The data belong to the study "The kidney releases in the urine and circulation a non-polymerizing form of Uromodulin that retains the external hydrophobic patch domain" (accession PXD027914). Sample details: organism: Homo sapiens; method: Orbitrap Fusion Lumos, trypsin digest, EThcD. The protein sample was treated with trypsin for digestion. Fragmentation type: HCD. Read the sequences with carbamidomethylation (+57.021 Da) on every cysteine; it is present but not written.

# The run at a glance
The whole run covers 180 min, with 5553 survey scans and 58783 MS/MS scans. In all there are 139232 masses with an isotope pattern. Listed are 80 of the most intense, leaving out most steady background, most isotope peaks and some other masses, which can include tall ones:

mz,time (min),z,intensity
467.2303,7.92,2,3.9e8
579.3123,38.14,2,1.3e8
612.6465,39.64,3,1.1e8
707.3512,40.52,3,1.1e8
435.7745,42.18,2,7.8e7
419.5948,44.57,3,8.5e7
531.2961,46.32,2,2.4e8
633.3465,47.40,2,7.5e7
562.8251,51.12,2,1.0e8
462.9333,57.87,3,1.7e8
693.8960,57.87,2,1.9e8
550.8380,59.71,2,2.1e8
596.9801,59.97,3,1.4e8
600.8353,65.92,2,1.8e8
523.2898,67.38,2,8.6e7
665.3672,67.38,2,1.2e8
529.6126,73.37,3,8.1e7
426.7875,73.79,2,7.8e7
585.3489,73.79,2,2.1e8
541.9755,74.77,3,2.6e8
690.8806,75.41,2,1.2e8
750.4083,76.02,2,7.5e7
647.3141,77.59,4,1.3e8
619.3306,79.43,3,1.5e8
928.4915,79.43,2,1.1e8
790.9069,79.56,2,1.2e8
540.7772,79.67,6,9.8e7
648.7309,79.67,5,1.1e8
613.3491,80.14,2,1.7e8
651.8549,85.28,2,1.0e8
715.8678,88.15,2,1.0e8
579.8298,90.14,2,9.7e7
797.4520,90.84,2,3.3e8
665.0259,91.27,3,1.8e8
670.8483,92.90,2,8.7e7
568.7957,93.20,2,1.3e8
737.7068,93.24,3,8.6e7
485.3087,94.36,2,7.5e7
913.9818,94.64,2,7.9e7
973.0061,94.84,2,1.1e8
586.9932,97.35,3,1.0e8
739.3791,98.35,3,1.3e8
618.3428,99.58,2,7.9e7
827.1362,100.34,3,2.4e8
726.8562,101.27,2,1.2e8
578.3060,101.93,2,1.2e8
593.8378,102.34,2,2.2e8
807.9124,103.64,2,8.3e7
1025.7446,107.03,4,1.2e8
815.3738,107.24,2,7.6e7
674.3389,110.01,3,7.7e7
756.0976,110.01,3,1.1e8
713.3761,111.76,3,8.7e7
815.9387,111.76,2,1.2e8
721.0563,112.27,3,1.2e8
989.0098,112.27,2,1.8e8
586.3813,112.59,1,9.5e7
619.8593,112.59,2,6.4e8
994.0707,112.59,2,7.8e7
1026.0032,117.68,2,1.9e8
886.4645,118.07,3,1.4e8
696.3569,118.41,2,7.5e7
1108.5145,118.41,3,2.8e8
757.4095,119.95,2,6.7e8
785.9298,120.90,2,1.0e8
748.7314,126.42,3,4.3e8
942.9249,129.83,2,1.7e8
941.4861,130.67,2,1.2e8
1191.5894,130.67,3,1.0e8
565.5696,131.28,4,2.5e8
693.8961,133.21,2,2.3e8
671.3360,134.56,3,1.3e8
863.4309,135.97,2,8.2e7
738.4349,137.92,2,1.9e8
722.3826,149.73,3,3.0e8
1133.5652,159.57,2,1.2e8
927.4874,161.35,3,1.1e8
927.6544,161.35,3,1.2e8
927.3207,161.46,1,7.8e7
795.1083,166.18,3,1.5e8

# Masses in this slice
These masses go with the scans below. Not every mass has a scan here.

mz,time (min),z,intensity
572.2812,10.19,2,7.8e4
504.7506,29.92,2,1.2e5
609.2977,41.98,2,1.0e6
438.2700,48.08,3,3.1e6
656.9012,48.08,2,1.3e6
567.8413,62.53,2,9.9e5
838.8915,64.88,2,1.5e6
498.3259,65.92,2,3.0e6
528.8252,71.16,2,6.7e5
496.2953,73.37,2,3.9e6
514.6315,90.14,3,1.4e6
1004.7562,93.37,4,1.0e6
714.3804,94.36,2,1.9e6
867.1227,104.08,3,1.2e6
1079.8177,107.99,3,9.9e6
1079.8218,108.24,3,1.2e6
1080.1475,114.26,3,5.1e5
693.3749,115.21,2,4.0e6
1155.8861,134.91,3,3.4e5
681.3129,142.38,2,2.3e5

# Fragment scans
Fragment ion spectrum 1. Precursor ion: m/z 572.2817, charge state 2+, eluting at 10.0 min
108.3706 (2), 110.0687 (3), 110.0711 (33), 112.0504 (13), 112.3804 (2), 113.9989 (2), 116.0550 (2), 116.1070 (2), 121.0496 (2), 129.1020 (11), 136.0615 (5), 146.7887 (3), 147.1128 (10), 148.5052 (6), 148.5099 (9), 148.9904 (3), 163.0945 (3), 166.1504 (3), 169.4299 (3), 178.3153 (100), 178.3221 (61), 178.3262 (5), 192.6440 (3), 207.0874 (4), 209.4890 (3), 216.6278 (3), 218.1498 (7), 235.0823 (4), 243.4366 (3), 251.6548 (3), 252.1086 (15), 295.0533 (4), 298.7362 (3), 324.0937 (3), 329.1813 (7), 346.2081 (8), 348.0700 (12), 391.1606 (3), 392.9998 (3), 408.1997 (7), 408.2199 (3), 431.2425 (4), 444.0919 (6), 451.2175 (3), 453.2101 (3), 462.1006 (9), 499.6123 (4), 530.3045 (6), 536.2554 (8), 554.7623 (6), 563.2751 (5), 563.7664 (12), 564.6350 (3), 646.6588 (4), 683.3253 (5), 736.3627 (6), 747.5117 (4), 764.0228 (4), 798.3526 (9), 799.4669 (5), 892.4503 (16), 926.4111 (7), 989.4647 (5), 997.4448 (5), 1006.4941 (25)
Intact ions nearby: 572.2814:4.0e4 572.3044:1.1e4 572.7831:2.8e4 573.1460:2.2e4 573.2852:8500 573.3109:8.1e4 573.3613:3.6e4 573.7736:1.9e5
Interpretation: HNGVQFDQAK [very strong, 99%]
Matched peaks: immonium H 110.07, y1-18 129.10, y1 147.11, y2 218.15, b2-17 235.08, b2 252.11, y3-17 329.18, y3 346.21, QFD internal 391.16, b4 408.20, b5 536.26, precursor-18^2 563.28, precursor-17^2 563.77, b6 683.33, y6 736.36, b7 798.35, y8 892.45, b8 926.41, y9-17 989.46, b9 997.44, y9 1006.49

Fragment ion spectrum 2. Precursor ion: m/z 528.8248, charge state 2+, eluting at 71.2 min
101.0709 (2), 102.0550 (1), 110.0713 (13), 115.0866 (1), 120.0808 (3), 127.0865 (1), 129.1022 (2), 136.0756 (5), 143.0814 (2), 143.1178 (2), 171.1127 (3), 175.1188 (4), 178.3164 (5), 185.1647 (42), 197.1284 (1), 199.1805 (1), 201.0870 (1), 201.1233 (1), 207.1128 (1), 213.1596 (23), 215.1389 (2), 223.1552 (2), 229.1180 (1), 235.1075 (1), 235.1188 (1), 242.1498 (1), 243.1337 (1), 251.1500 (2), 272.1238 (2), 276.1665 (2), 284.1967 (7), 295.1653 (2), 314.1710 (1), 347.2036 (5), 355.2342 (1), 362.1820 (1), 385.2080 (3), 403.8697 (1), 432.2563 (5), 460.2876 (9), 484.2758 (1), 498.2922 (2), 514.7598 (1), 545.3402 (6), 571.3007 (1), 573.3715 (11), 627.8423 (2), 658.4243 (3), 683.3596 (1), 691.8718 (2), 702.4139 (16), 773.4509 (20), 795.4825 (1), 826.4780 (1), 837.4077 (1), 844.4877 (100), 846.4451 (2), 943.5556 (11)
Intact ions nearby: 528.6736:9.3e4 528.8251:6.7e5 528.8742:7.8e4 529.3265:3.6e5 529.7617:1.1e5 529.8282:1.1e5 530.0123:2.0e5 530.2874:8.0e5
Interpretation: IVAAELLATR [very strong, 99%]
Matched peaks: immonium E 102.06, AA-28 internal 115.09, AA internal 143.08, VA-28 internal 143.12, VA internal 171.11, y1 175.12, a2 185.16, AE internal 201.09, b2 213.16, EL-28 internal 215.14, VAA internal 242.15, EL internal 243.13, AAE internal 272.12, y2 276.17, b3 284.20, AEL internal 314.17, y3 347.20, b4 355.23, AAEL internal 385.21, y4 460.29, b5 484.28, y5 573.37, y6 702.41, y7 773.45, y8-18 826.48, y8 844.49, y9 943.56

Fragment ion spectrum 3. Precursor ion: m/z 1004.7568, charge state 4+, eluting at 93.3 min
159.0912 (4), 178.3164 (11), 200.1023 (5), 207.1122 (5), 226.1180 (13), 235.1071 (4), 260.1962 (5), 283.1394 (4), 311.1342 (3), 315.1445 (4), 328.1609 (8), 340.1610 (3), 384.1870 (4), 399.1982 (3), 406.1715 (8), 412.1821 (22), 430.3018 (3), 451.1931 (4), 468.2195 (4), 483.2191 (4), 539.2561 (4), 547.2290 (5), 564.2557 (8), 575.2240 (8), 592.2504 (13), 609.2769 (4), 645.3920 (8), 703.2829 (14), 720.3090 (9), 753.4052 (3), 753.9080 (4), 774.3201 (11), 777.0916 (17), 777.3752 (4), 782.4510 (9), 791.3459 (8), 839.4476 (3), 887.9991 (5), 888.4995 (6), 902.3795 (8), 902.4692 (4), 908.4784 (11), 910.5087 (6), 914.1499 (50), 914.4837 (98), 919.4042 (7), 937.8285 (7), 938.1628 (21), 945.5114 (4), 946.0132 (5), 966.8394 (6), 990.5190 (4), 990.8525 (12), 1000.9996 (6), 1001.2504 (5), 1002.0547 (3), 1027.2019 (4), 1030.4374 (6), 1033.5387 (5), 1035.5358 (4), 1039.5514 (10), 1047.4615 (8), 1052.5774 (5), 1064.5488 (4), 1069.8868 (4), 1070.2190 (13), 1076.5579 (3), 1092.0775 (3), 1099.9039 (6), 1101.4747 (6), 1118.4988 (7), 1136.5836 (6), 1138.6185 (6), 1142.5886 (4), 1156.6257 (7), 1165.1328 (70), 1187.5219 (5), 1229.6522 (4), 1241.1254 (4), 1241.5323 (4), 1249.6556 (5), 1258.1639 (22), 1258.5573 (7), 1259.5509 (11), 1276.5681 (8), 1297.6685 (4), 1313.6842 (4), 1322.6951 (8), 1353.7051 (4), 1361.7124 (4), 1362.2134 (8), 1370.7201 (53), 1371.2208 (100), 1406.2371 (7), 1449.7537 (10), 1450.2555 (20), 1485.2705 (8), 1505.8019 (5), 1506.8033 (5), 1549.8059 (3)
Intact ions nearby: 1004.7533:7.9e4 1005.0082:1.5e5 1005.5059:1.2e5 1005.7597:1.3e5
Interpretation: AYGNWQAQQASAPQGEPQTIDRLPAAQVEQHSQGILK [very strong, 99%]
Matched peaks: immonium W 159.09, QA internal 200.10, a2 207.11, PQ internal 226.12, b2 235.11, y2 260.20, PQG internal 283.14, WQ internal 315.14, QAQ internal 328.16, SAPQ internal 384.19, AQQA internal 399.20, b4 406.17, PQGE internal 412.18, y4 430.30, a5 564.26, b5-17 575.22, b5 592.25, y6 645.39, b6-17 703.28, b6 720.31, y14^2 753.41, y14^2 iso1 753.91, b7-17 774.32, y21^3 777.09, y7 782.45, b7 791.35, y16^2 888.00, y16^2 iso1 888.50, b8-17 902.38, y8 910.51, y25^3 914.15, y25^3 iso1 914.48, b8 919.40, y26^3 937.83, y26^3 iso1 938.16, y17^2 945.51, y17^2 iso1 946.01, y27^3 966.84, y28^3 990.52, y28^3 iso1 990.85, y18^2 1002.05, b9-17 1030.44, y9 1039.55, b9 1047.46, y19^2 1052.58, b10-17 1101.47, b10 1118.50, y10 1138.62, y21-17^2 1156.63, y21^2 1165.13, b11-18 1187.52, y22^2 1229.65, y11-17 1249.66, y23^2 1258.16, b12-18 1258.56, b12-17 1259.55, b12 1276.57, y24-17^2 1313.68, y25-18^2 1361.71, y25-17^2 1362.21, y25^2 1370.72, y25^2 iso1 1371.22, y26^2 1406.24, y27^2 1449.75, y27^2 iso1 1450.26, y28^2 1485.27, y14 1505.80, y14 iso1 1506.80

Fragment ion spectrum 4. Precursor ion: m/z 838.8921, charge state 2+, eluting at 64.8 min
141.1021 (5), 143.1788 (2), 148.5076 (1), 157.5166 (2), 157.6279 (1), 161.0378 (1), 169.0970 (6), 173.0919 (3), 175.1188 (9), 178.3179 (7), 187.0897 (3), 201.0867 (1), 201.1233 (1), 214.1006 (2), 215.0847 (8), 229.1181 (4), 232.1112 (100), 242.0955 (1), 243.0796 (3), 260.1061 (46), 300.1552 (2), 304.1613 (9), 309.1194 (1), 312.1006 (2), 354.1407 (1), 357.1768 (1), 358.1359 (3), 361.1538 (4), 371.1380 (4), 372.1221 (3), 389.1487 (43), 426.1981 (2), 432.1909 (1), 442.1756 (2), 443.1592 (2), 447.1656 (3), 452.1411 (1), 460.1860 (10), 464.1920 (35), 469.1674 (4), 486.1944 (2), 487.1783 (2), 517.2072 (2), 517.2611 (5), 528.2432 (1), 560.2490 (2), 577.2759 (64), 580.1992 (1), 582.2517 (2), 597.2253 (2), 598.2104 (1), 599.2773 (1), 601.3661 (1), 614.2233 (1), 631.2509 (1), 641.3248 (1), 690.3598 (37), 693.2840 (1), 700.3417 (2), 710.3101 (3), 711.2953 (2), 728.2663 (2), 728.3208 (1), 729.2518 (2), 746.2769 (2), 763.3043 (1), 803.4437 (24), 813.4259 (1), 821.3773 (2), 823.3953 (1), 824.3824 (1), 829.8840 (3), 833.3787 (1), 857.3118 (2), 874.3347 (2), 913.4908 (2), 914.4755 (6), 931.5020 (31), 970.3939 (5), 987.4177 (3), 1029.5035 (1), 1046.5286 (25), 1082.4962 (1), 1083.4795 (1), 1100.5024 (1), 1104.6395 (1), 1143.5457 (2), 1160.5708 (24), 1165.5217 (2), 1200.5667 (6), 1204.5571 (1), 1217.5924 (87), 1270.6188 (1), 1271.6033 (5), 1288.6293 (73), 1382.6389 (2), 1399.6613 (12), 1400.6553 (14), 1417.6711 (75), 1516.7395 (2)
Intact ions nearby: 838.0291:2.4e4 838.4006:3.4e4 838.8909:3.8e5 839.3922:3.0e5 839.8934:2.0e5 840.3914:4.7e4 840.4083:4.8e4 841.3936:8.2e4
Interpretation: CVEAGNDQLILCER [very strong, 99%]
Matched peaks: EA-28 internal 173.09, y1 175.12, EA internal 201.09, VE-28 internal 201.12, VE internal 229.12, a2 232.11, b2-18 242.10, b2 260.11, VEA internal 300.16, y2 304.16, DQL internal 357.18, NDQ internal 358.14, a3 361.15, b3-18 371.14, b3 389.15, a4 432.19, b4-18 442.18, y3-17 447.17, b4 460.19, y3 464.19, b5 517.21, y4-17 560.25, y4 577.28, b6-17 614.22, b6 631.25, y5 690.36, y12-18^2 700.34, b7-18 728.27, b7-17 729.25, b7 746.28, y6 803.44, precursor-18^2 829.88, b8-17 857.31, b8 874.33, y7-18 913.49, y7-17 914.48, y7 931.50, b9-17 970.39, b9 987.42, y8-17 1029.50, y8 1046.53, b10-18 1082.50, b10-17 1083.48, b10 1100.50, y9-17 1143.55, y9 1160.57, y10-17 1200.57, y10 1217.59, y11-18 1270.62, y11-17 1271.60, y11 1288.63, y12-18 1399.66, y12-17 1400.66, y12 1417.67, y13 1516.74

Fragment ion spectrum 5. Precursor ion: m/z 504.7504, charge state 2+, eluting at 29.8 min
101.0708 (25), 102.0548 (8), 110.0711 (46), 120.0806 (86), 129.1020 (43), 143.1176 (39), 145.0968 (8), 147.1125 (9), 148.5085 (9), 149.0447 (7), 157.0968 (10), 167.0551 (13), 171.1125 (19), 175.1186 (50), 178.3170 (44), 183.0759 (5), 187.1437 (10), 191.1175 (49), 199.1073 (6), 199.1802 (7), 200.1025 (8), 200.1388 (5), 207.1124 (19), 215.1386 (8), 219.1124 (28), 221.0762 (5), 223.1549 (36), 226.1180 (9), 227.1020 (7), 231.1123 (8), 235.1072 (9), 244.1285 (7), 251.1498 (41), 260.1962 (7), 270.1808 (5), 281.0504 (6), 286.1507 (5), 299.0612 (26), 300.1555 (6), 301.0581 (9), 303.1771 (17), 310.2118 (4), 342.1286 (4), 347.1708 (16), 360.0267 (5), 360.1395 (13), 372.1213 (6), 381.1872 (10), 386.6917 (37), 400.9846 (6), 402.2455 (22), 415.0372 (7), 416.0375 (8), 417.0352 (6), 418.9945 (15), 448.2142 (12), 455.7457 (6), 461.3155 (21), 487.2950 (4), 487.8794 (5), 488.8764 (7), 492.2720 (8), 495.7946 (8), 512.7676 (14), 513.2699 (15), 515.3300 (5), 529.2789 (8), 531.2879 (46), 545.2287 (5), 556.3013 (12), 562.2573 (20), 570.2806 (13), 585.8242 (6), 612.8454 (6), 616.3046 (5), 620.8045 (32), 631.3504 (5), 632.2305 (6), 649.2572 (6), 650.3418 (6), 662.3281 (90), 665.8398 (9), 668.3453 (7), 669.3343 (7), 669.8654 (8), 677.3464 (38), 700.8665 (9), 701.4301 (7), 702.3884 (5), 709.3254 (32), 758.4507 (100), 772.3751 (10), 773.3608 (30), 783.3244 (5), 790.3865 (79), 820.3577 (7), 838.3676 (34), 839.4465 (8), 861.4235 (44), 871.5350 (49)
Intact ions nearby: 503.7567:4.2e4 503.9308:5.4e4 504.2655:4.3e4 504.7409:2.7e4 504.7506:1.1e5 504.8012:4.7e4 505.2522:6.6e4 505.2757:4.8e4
Interpretation: FAQMEVQR [very strong, 99%]
Matched peaks: immonium Q 101.07, immonium E 102.05, immonium F 120.08, y1 175.12, a2 191.12, b2 219.11, y2-17 286.15, y2 303.18, b3 347.17, y6-18^2 386.69, y3 402.25, y4 531.29, y5 662.33, y6-18 772.38, y6-17 773.36, y6 790.39, y7 861.42

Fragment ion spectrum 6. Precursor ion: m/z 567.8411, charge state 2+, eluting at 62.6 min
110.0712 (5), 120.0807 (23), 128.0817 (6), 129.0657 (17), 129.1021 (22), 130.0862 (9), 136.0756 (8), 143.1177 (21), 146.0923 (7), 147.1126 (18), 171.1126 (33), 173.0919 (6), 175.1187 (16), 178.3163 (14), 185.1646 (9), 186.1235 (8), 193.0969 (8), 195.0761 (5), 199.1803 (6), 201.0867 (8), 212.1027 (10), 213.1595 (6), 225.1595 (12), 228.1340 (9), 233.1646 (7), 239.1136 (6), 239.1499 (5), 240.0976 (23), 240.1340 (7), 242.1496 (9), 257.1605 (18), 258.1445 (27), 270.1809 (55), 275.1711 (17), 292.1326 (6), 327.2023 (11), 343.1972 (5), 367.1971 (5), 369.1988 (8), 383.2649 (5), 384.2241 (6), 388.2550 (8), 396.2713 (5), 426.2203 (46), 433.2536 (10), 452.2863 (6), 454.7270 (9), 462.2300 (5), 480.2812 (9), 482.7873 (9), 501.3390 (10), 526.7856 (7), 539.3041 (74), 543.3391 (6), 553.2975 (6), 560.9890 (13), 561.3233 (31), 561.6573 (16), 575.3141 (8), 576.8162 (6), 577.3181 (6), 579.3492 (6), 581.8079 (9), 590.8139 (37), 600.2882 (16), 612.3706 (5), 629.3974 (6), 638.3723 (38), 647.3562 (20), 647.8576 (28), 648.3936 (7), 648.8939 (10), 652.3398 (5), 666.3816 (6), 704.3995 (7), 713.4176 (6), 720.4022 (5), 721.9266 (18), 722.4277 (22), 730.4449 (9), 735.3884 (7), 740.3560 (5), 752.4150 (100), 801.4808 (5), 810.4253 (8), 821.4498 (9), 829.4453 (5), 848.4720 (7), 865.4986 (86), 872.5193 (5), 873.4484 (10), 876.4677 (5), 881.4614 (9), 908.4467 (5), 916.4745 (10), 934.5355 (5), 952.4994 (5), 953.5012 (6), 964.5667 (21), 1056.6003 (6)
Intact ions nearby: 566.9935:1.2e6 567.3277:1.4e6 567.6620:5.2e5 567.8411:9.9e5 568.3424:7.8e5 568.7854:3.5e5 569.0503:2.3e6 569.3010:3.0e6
Interpretation: GLVLNVLGGHR [very strong, 99%]
Matched peaks: immonium H 110.07, a2 143.12, b2 171.11, y1 175.12, LV-28 internal 185.16, LV internal 213.16, LN internal 228.13, b3 270.18, VLN internal 327.20, y3 369.20, b4 383.26, NVLG internal 384.22, y4 426.22, y8^2 433.25, b5-17 480.28, y9^2 482.79, y5 539.30, b6-17 579.35, y6 638.37, y7-17 735.39, y7 752.42, y8-17 848.47, y8 865.50, y9 964.57

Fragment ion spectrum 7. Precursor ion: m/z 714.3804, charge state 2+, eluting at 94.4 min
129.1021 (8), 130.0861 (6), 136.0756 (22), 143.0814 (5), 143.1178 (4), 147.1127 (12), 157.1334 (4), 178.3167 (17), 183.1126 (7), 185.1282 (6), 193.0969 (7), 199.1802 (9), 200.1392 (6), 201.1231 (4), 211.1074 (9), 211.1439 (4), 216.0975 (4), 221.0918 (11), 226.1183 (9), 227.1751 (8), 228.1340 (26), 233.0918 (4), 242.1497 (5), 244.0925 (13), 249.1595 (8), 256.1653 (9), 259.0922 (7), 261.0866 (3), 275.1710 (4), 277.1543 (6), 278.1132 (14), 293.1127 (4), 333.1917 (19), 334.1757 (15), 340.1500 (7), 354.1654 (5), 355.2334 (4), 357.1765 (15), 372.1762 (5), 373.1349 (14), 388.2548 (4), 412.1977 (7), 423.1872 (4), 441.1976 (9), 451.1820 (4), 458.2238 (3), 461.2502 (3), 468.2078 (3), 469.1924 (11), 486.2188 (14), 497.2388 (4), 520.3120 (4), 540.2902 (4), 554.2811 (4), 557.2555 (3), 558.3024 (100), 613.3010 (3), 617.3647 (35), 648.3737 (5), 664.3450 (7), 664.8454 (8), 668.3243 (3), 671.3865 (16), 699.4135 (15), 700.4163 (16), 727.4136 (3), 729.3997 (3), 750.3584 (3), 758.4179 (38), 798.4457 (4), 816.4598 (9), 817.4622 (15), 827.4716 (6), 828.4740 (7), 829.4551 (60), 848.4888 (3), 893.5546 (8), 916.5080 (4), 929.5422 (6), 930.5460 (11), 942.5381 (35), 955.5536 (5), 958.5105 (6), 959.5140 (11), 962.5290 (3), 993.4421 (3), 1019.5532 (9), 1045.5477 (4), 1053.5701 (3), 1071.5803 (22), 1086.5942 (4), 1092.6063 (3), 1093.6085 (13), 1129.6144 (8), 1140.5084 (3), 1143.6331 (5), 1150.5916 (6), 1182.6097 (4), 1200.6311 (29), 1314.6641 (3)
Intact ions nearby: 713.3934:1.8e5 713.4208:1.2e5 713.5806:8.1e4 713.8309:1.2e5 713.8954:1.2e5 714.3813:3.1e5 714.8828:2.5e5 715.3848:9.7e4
Interpretation: LNEELASLPQWK [very strong, 99%]
Matched peaks: y1-18 129.10, y1-17 130.09, y1 147.11, LA-28 internal 157.13, SL-18 internal 183.11, LA internal 185.13, a2 200.14, SL internal 201.12, b2-17 211.11, LP internal 211.14, NE-28 internal 216.10, PQ internal 226.12, b2 228.13, NE internal 244.09, EE internal 259.09, y2 333.19, b3-17 340.15, EEL-18 internal 354.17, b3 357.18, EEL internal 372.18, NEE internal 373.13, PQW internal 412.20, a4 458.22, y3 461.25, b4-18 468.21, b4-17 469.19, b4 486.22, y4-18 540.29, y4 558.30, y5 671.39, y6 758.42, y7 829.46, y8 942.54, y9-18 1053.57, y9 1071.58, y10-18 1182.61, y10 1200.63, y11 1314.66
Likely co-fragmented peptide: GYIYIAQPPLYK, 2+, precursor 713.39. Ions: b2 221.09, b3 334.18, b4 497.24, y4 520.31, y5 617.36, y7 816.46, y8 929.54, y9 1092.61

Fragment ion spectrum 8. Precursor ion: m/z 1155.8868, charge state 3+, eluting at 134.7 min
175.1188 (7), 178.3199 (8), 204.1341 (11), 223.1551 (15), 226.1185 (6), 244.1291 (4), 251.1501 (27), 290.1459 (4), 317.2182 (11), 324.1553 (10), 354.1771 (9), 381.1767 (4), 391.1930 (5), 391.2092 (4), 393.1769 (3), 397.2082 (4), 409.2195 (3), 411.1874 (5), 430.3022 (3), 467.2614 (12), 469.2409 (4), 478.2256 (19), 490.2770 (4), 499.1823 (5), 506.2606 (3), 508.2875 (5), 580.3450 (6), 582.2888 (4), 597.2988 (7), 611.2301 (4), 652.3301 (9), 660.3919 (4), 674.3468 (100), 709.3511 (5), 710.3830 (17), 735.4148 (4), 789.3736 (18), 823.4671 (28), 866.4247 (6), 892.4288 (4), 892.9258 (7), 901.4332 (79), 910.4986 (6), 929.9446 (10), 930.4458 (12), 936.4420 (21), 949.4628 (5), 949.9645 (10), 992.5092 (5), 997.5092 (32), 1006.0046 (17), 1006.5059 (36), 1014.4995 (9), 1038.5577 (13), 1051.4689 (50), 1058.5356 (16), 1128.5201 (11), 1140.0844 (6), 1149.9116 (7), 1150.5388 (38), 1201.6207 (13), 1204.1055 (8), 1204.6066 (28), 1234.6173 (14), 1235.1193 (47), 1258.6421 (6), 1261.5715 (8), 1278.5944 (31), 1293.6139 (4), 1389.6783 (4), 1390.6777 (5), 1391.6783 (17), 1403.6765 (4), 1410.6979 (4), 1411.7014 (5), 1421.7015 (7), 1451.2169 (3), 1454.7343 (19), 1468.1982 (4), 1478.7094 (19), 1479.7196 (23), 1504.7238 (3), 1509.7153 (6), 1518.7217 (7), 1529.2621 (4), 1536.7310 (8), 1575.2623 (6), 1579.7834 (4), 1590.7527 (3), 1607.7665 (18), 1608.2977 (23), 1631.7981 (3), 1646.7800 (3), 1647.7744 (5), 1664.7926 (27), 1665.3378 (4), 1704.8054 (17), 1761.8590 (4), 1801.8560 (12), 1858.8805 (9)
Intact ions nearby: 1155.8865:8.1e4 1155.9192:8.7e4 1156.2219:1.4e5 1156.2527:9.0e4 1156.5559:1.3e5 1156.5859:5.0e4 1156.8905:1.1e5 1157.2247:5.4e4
Interpretation: KDPQQIISQYGYDAGPPESLQVDFDPVSTDR [very strong, 99%]
Matched peaks: y1 175.12, b2-18 226.12, b2 244.13, y2 290.15, b3-17 324.16, PQQ internal 354.18, GPPE internal 381.18, y3 391.19, PPES internal 411.19, PQQI internal 467.26, b4 469.24, y4 478.23, YGYD internal 499.18, PQQII internal 580.35, b5 597.30, PPESLQ internal 652.33, y6 674.35, b6 710.38, y7 789.37, b7 823.47, y16-18^2 892.43, y16-17^2 892.93, y16^2 901.43, b8 910.50, b17^2 929.94, b17^2 iso1 930.45, y8 936.44, b9 1038.56, y9 1051.47, y10 1150.54, b10 1201.62, b11 1258.64, y11-17 1261.57, y11 1278.59, y12 1391.68, b12 1421.70, y13 1478.71, y13 iso1 1479.72, b13-18 1518.72, b13 1536.73, a14 1579.78, b14-17 1590.75, b14 1607.77, b15-18 1646.78, b15-17 1647.77, b15 1664.79, y15 1704.81, b16 1761.86, y16 1801.86, b17 1858.88
Likely co-fragmented peptide: HLGTVGGLFDPQGERGEFIPGLEPEGDETIIGK, 3+, precursor 1155.58. Ions: y2 204.13, b2 251.15, y3 317.22, b4 409.22, y4 430.30, b5 508.29, y6 660.39, b8 735.41, b10 997.51, y10 1058.54, y14 1454.73

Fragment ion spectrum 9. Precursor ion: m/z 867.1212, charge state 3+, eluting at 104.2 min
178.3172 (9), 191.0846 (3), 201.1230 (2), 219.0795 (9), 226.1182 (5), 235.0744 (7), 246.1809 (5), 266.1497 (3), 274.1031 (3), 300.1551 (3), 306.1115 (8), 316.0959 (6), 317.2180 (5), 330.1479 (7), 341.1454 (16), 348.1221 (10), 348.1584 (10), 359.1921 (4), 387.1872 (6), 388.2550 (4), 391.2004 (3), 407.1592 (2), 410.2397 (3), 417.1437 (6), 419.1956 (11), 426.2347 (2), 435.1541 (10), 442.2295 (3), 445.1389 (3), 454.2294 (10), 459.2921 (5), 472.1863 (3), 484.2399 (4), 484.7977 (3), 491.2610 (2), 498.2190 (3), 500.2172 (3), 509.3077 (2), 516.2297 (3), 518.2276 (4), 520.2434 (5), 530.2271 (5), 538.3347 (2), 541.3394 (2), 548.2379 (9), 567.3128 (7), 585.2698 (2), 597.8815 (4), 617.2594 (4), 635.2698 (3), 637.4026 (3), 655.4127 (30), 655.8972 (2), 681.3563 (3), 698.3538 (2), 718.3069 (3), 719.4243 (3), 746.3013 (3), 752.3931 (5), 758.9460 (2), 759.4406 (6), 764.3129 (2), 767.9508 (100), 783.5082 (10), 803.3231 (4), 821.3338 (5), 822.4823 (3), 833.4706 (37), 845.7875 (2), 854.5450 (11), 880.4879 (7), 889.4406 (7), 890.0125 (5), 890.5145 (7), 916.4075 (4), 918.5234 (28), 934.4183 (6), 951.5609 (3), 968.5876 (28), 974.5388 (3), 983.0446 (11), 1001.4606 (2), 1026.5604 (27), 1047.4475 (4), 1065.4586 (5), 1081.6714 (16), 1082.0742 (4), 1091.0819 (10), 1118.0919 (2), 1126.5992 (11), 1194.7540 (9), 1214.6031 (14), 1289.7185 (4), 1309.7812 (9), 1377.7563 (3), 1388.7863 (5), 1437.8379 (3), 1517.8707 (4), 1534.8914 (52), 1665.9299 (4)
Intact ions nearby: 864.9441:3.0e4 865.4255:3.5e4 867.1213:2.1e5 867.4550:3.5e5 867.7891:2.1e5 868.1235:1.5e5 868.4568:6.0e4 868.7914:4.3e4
Interpretation: LSM[Oxidation]AESEGLMPQDLINAKPVAAAVK [very strong, 99%]
Matched peaks: M[Oxidation]A-28 internal 191.08, b2 201.12, M[Oxidation]A internal 219.08, PQ internal 226.12, SM[Oxidation] internal 235.07, y2 246.18, SEG internal 274.10, EGL internal 300.16, SM[Oxidation]A internal 306.11, y3 317.22, b3-18 330.15, PQD internal 341.15, M[Oxidation]AE internal 348.12, b3 348.16, SEGL internal 387.19, y4 388.26, a4 391.20, PVAAA internal 410.24, b4 419.20, SM[Oxidation]AE internal 435.15, PQDL internal 454.23, y5 459.29, MPQD internal 472.19, b5-64 484.24, y10^2 484.80, PVAAAV internal 509.31, a5 520.24, b5-18 530.23, y11^2 541.34, b5 548.24, PQDLI internal 567.31, y12^2 597.88, b6-18 617.26, b6 635.27, y7 655.41, PQDLIN internal 681.36, y14^2 719.42, b7-18 746.30, y15-18^2 758.95, y15-17^2 759.44, b7 764.31, y15^2 767.95, y8 783.51, b8-18 803.32, b8 821.33, y16^2 833.47, precursor-64^3 845.79, y9 854.55, y17^2 890.01, y17^2 iso1 890.51, b9-18 916.41, y18^2 918.52, b9 934.42, y10-17 951.56, y10 968.59, y19-17^2 974.54, y19^2 983.04, b10-64 1001.46, y20^2 1026.56, b10-18 1047.45, b10 1065.46, y11 1081.67, y21-18^2 1082.07, y21^2 1091.08, y22-17^2 1118.09, y22^2 1126.60, y12 1194.75, y13 1309.78, y14 1437.84, y15-17 1517.87, y15 1534.89, y16 1665.93

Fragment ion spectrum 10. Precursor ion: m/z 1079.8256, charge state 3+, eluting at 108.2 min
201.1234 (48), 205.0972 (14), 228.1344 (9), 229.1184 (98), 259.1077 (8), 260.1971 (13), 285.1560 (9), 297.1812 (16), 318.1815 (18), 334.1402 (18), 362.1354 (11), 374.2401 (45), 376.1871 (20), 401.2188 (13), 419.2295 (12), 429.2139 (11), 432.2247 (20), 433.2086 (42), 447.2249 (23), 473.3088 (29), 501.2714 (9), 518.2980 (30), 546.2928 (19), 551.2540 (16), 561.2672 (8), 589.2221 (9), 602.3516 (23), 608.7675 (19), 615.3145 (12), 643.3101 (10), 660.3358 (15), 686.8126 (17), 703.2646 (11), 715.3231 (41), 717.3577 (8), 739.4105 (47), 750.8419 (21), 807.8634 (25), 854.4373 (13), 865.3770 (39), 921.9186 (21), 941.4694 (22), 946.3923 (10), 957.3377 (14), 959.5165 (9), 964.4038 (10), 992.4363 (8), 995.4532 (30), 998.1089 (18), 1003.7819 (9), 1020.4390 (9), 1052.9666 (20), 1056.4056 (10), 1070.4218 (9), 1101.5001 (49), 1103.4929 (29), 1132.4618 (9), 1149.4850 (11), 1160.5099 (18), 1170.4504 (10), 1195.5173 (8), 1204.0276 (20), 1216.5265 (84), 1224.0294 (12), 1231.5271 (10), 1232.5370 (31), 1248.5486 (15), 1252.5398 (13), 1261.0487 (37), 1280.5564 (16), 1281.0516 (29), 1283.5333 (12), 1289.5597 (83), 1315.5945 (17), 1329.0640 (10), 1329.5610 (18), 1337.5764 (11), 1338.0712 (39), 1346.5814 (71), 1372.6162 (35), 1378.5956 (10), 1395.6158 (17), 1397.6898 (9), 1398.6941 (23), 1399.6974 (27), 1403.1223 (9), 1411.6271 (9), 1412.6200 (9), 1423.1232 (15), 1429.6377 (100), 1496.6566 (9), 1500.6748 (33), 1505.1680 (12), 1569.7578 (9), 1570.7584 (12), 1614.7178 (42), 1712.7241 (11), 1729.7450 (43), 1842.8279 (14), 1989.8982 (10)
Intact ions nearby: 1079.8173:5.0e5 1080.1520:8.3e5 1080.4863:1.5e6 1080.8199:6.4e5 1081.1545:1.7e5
Interpretation: VEFGLNGGGSNTDFIDNAGGVDCSDHEVNIK [weak, 45%] or VEFGINGGGSNTDFIDNAGGVDCSDHEVNIK [weak, 45%]
The I/L forms fit the peaks equally well.
Matched peaks (top candidate): a2 201.12, FG internal 205.10, LN internal 228.13, b2 229.12, y2 260.20, GLN internal 285.16, FGL internal 318.18, EFG internal 334.14, y3 374.24, b3 376.19, FGLN internal 432.22, b4 433.21, EFGL internal 447.22, y4 473.31, a5 518.30, b5 546.29, y9^2 551.25, y5 602.35, y10^2 608.77, b6-17 643.31, b6 660.34, y12^2 686.81, y13^2 715.32, b7 717.36, y6 739.41, y14^2 750.84, y15^2 807.86, y7 854.44, y16^2 865.38, y17^2 921.92, y8 941.47, y18^2 995.45, y29^3 1003.78, y19^2 1052.97, y9 1101.50, y20^2 1103.49, y21^2 1160.51, y22-17^2 1195.52, y22^2 1204.03, y10 1216.53, y23-17^2 1224.03, b13-17 1231.53, y23^2 1232.54, b13 1248.55, y24-17^2 1252.54, y24^2 1261.05, y25-18^2 1280.56, y25-17^2 1281.05, y25^2 1289.56, y11 1315.59, y26-18^2 1337.58, y26-17^2 1338.07, y26^2 1346.58, y12 1372.62, b14-17 1378.60, b14 1395.62, y27^2 1403.12, y13-18 1411.63, y13-17 1412.62, y28-17^2 1423.12, y13 1429.64, y29-17^2 1496.66, y14 1500.67, y29^2 1505.17, y15 1614.72, y16-17 1712.72, y16 1729.75, y17 1842.83, y18 1989.90

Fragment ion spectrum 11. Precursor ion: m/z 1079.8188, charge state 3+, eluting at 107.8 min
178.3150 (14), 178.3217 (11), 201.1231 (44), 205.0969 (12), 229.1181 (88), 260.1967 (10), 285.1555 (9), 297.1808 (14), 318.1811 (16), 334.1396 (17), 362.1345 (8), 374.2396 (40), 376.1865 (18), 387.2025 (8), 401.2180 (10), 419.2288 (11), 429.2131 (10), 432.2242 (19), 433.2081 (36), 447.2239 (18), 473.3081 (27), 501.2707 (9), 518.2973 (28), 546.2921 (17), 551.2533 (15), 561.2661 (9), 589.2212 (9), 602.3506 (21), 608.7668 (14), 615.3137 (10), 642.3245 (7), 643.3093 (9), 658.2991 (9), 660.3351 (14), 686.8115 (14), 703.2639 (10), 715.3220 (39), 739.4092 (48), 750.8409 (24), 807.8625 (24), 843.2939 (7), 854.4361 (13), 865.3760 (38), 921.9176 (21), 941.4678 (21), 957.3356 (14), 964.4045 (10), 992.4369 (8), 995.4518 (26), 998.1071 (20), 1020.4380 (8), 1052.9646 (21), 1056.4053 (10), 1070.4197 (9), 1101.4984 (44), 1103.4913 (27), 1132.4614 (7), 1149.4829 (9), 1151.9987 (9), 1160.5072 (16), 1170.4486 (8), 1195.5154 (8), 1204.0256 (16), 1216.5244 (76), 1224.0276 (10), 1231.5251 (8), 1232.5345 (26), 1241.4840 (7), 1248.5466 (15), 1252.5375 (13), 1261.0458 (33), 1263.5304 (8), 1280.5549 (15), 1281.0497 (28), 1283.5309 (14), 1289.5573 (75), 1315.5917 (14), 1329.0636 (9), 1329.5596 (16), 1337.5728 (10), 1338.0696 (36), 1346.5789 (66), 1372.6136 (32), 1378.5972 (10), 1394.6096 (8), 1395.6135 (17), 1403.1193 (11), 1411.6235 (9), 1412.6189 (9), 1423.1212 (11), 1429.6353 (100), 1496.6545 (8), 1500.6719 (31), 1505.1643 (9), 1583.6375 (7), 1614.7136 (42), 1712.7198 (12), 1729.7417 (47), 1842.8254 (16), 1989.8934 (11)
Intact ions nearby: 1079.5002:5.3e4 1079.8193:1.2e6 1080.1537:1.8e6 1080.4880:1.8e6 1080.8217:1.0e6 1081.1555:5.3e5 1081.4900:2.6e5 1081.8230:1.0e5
Interpretation: VEFGLNGGGSNTDFIDNAGGVDCSDHEVNIK [weak, 50%] or VEFGINGGGSNTDFIDNAGGVDCSDHEVNIK [weak, 50%]
The I/L forms fit the peaks equally well.
Matched peaks (top candidate): a2 201.12, FG internal 205.10, b2 229.12, y2 260.20, GLN internal 285.16, FGL internal 318.18, EFG internal 334.14, y3 374.24, b3 376.19, FGLN internal 432.22, b4 433.21, EFGL internal 447.22, y4 473.31, a5 518.30, b5 546.29, y9^2 551.25, y5 602.35, y10^2 608.77, b6-18 642.32, b6-17 643.31, y11^2 658.30, b6 660.34, y12^2 686.81, y13^2 715.32, y6 739.41, y14^2 750.84, y15^2 807.86, y7 854.44, y16^2 865.38, y17^2 921.92, y8 941.47, y18^2 995.45, y19^2 1052.96, y9 1101.50, y20^2 1103.49, y21-17^2 1152.00, y21^2 1160.51, y22-17^2 1195.52, y22^2 1204.03, y10 1216.52, y23-17^2 1224.03, b13-17 1231.53, y23^2 1232.53, b13 1248.55, y24-17^2 1252.54, y24^2 1261.05, y25-18^2 1280.55, y25-17^2 1281.05, y25^2 1289.56, y11 1315.59, y26-18^2 1337.57, y26-17^2 1338.07, y26^2 1346.58, y12 1372.61, b14-17 1378.60, y27-17^2 1394.61, b14 1395.61, y27^2 1403.12, y13-18 1411.62, y13-17 1412.62, y28-17^2 1423.12, y13 1429.64, y29-17^2 1496.65, y14 1500.67, y29^2 1505.16, y15 1614.71, y16-17 1712.72, y16 1729.74, y17 1842.83, y18 1989.89

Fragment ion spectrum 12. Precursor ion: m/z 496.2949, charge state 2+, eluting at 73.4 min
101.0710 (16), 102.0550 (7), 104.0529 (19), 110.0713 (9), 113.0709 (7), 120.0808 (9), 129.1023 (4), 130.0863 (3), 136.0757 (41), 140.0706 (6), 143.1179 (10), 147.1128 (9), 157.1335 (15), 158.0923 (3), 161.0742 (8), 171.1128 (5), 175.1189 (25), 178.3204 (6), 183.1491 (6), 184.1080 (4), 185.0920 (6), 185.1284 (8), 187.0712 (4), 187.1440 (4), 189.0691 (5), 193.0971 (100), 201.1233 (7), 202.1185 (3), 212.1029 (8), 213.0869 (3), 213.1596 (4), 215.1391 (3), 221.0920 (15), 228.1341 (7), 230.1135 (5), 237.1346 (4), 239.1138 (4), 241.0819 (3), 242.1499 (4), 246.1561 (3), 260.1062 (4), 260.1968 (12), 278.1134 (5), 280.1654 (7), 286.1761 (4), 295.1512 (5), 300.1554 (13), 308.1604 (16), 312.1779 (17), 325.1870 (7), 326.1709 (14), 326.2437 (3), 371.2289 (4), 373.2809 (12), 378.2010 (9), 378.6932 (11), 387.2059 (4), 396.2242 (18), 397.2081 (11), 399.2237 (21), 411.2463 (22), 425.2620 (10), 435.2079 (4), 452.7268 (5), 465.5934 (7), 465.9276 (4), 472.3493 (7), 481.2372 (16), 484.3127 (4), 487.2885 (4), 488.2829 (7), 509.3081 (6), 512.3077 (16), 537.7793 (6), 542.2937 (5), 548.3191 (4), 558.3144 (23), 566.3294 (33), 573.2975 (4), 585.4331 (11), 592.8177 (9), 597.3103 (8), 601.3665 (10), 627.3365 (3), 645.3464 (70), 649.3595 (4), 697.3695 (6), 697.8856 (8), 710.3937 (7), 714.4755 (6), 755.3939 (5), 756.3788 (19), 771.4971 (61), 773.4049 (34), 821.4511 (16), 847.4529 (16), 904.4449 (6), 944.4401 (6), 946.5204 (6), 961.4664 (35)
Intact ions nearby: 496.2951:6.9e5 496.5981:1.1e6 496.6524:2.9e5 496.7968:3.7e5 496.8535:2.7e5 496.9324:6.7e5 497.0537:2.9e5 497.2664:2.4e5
Interpretation: GYGELVIIK [very strong, 99%]
Matched peaks: immonium E 102.06, y1-18 129.10, y1-17 130.09, immonium Y 136.08, y1 147.11, a2 193.10, b2 221.09, b3-18 260.11, y2 260.20, b3 278.11, GEL internal 300.16, LVI internal 326.24, y3 373.28, GELV internal 399.22, y4 472.35, precursor-18^2 487.29, y5 585.43, y6 714.48, y7 771.50
Likely co-fragmented peptide: INADGQEEDIPLTHVHLGDHLR, 5+, precursor 496.65. Ions: y1 175.12, b2 228.13, y3 425.26, y5 597.31, y6 710.39, y7 847.45, y8 946.52

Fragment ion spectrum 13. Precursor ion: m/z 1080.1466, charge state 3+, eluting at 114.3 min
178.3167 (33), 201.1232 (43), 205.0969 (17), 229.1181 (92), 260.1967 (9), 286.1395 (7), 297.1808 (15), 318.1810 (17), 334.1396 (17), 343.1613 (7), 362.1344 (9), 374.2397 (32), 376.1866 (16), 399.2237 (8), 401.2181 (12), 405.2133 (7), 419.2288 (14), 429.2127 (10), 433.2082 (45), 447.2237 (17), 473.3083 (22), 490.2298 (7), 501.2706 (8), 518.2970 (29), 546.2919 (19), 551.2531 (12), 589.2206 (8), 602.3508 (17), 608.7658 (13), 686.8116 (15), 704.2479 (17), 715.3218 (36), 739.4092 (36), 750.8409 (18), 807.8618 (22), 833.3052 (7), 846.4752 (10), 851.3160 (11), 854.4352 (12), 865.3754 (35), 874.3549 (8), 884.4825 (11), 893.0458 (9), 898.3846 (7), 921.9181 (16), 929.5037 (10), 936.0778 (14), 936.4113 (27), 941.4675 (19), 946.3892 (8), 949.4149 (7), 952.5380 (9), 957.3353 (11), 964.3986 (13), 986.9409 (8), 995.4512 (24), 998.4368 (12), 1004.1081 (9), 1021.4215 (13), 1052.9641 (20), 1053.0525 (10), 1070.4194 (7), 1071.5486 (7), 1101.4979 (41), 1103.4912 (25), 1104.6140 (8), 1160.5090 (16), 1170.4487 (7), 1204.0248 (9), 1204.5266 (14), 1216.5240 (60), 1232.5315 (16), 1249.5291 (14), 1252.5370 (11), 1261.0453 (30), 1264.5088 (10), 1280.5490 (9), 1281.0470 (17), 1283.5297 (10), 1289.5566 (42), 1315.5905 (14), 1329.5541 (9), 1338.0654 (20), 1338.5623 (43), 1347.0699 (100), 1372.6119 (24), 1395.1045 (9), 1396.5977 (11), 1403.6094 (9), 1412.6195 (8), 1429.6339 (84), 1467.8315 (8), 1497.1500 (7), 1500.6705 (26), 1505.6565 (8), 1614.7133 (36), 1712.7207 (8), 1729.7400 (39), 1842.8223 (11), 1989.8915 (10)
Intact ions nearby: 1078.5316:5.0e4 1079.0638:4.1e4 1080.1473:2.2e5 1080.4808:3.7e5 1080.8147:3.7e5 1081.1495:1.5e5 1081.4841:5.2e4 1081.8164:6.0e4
Interpretation: VEFGLN[Deamidated]GGGSNTDFIDNAGGVDCSDHEVNIK [weak, 50%] or VEFGIN[Deamidated]GGGSNTDFIDNAGGVDCSDHEVNIK [weak, 50%]
The I/L forms fit the peaks equally well.
Matched peaks (top candidate): a2 201.12, FG internal 205.10, b2 229.12, y2 260.20, GLN[Deamidated] internal 286.14, FGL internal 318.18, EFG internal 334.14, IDN internal 343.16, y3 374.24, b3 376.19, a4 405.21, b4 433.21, EFGL internal 447.22, y4 473.31, FIDN internal 490.23, a5 518.30, b5 546.29, y9^2 551.25, y5 602.35, y10^2 608.77, y12^2 686.81, y13^2 715.32, y6 739.41, y14^2 750.84, y15^2 807.86, y7 854.44, y16^2 865.38, y17^2 921.92, y8 941.47, y18-17^2 986.94, y18^2 995.45, y29^3 1004.11, y19^2 1052.96, y9 1101.50, y20^2 1103.49, y21^2 1160.51, y22^2 1204.02, y22^2 iso1 1204.53, y10 1216.52, y23^2 1232.53, b13 1249.53, y24-17^2 1252.54, y24^2 1261.05, y25-18^2 1280.55, y25-17^2 1281.05, y25^2 1289.56, y11 1315.59, y26-18^2 1338.07, y26-17^2 1338.56, y26^2 1347.07, y12 1372.61, y27-17^2 1395.10, b14 1396.60, y27^2 1403.61, y13-17 1412.62, y13 1429.63, y29-17^2 1497.15, y14 1500.67, y29^2 1505.66, y15 1614.71, y16-17 1712.72, y16 1729.74, y17 1842.82, y18 1989.89

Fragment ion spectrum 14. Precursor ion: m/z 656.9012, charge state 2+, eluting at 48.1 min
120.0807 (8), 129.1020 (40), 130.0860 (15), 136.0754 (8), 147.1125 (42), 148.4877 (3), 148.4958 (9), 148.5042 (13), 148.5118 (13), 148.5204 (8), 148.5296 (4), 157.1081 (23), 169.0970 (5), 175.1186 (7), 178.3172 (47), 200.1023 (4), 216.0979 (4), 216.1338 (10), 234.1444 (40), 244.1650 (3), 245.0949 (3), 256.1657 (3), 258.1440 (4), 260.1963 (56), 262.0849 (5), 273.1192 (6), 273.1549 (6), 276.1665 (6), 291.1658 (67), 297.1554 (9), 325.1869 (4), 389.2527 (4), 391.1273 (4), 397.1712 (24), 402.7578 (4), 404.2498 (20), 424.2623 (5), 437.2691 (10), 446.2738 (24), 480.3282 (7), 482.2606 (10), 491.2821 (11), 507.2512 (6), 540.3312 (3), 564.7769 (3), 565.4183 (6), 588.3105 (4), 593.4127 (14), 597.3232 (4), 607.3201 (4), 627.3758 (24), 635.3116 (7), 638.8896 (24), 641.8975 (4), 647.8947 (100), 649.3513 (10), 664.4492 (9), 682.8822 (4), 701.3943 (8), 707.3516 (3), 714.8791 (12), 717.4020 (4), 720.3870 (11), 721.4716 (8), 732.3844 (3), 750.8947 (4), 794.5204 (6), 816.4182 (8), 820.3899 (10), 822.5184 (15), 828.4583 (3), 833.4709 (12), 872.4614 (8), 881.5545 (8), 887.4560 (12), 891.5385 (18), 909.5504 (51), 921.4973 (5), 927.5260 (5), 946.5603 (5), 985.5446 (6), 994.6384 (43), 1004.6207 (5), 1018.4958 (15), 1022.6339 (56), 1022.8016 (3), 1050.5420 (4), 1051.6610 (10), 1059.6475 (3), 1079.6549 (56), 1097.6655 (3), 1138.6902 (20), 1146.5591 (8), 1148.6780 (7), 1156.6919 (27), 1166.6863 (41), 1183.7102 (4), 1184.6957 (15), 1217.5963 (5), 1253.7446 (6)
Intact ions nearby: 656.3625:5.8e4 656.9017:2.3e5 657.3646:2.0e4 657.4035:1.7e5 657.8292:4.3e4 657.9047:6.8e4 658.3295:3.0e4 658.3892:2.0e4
Interpretation: RPLIIAGTSLGSK [very strong, 99%]
Matched peaks: y1-18 129.10, y1-17 130.09, y1 147.11, y2-18 216.13, y2 234.14, SLG internal 258.14, y3-18 273.15, y3 291.17, b8-18^2 402.76, y4 404.25, b9-18^2 446.27, b4 480.33, y5 491.28, b11^2 540.33, a5 565.42, b5 593.41, precursor-18^2 647.89, y7 649.35, b6 664.45, y8 720.39, b7 721.47, a8 794.52, b8 822.52, y9 833.47, a9 881.55, b9-18 891.54, b9 909.55, y10 946.56, a10 994.64, b10-18 1004.62, b10 1022.63, a11 1051.66, y11 1059.65, b11 1079.65, y12-18 1138.69, b12-18 1148.68, y12 1156.69, b12 1166.69

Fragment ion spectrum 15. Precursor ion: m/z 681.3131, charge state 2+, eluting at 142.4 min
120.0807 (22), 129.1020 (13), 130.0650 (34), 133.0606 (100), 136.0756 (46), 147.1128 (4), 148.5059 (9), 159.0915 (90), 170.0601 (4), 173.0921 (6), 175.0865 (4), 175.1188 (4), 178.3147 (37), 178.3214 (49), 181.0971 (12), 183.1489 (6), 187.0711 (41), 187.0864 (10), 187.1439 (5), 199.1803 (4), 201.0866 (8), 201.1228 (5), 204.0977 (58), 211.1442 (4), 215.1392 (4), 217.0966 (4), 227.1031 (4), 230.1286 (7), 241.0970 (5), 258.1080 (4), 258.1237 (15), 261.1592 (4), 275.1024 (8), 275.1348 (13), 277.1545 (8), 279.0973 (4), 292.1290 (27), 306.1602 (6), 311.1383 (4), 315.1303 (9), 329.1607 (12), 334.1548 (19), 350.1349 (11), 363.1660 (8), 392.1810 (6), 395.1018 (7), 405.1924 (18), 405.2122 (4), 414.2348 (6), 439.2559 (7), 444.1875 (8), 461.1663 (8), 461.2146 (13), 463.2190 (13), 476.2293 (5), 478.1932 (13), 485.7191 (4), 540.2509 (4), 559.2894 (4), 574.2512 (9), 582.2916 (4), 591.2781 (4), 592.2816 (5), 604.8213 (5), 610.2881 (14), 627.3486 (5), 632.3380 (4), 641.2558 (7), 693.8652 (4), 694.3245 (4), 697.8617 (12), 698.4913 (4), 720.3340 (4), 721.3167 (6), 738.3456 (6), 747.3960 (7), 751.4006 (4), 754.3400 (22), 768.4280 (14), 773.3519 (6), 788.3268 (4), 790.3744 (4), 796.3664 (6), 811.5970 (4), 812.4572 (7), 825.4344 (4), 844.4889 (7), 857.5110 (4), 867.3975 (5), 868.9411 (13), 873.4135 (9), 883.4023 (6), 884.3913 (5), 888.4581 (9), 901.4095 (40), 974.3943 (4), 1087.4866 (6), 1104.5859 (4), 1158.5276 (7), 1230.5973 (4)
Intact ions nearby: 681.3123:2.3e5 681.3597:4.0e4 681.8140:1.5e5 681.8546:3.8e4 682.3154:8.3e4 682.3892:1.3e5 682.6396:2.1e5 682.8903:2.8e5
Interpretation: YQADYIFWAAN [weak, 50%] or YQADYLFWAAN [weak, 50%]
The I/L forms fit the peaks equally well.
Matched peaks (top candidate): immonium F 120.08, y1 133.06, immonium Y 136.08, immonium W 159.09, y2-17 187.07, y2 204.10, WA-28 internal 230.13, y3-17 258.11, WA internal 258.12, IF internal 261.16, b2-17 275.10, y3 275.13, YI internal 277.15, DY internal 279.10, b2 292.13, FW-28 internal 306.16, QAD internal 315.13, WAA internal 329.16, FW internal 334.15, ADY internal 350.13, b3 363.17, DYI internal 392.18, FWA internal 405.19, y4-17 444.19, b4-17 461.17, y4 461.21, ADYI internal 463.22, FWAA internal 476.23, b4 478.19, b5 641.26, b6 754.34, y7-17 867.40, a7 873.41, b7-18 883.40, b7 901.41, b8 1087.49, b9 1158.53

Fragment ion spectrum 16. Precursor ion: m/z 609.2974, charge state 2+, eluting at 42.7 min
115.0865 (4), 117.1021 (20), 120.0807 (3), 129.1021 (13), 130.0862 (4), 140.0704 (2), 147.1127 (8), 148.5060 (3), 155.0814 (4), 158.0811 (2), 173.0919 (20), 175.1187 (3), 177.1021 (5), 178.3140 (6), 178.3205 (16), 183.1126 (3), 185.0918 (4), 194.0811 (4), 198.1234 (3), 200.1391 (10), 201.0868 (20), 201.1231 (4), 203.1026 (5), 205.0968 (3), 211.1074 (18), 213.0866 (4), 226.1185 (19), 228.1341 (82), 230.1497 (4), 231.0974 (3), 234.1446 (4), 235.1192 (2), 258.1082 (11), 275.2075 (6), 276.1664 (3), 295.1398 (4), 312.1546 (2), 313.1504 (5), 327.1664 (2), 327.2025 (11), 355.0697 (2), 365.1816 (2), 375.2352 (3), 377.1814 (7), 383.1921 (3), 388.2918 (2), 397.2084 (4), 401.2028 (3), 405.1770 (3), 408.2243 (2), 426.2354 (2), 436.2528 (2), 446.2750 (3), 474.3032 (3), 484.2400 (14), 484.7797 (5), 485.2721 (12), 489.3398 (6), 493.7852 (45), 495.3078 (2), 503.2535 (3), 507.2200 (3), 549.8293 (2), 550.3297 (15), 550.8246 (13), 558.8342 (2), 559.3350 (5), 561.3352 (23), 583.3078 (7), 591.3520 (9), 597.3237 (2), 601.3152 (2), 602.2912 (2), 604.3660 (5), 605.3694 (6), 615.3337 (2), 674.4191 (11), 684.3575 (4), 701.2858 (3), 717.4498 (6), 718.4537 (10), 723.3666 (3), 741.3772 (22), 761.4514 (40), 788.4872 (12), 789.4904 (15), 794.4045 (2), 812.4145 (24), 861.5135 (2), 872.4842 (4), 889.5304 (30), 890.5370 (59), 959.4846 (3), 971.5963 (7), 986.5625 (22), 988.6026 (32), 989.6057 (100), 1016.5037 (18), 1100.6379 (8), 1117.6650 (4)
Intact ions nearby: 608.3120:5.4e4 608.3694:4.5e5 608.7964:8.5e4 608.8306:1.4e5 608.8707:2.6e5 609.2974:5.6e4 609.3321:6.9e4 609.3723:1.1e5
Interpretation: not identified
Part of the spectrum fits: VQVTALDTLKK, 2+, precursor 608.37. Ions: y1 147.11, b2 228.13, y2 275.21, b3 327.20, y3 388.29, y4 489.34, y5 604.37, y6 717.45, y7 788.49, y8 889.53, y9 988.60

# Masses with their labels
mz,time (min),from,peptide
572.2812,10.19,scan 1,HNGVQFDQAK
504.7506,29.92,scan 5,FAQMEVQR
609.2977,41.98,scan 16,unknown
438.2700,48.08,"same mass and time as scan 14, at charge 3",RPLIIAGTSLGSK
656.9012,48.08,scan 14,RPLIIAGTSLGSK
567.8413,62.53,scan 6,GLVLNVLGGHR
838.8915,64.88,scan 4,CVEAGNDQLILCER
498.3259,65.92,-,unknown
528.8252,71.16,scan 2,IVAAELLATR
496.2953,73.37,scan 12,GYGELVIIK
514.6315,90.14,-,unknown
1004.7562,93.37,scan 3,AYGNWQAQQASAPQGEPQTIDRLPAAQVEQHSQGILK
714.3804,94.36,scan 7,LNEELASLPQWK
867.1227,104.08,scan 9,LSM[Oxidation]AESEGLMPQDLINAKPVAAAVK
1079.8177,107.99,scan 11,VEFGLNGGGSNTDFIDNAGGVDCSDHEVNIK (I or L uncertain)
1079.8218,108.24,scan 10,VEFGLNGGGSNTDFIDNAGGVDCSDHEVNIK (I or L uncertain)
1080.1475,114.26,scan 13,VEFGLN[Deamidated]GGGSNTDFIDNAGGVDCSDHEVNIK (I or L uncertain)
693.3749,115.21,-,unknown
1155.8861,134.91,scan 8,KDPQQIISQYGYDAGPPESLQVDFDPVSTDR
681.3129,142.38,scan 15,YQADYIFWAAN (I or L uncertain)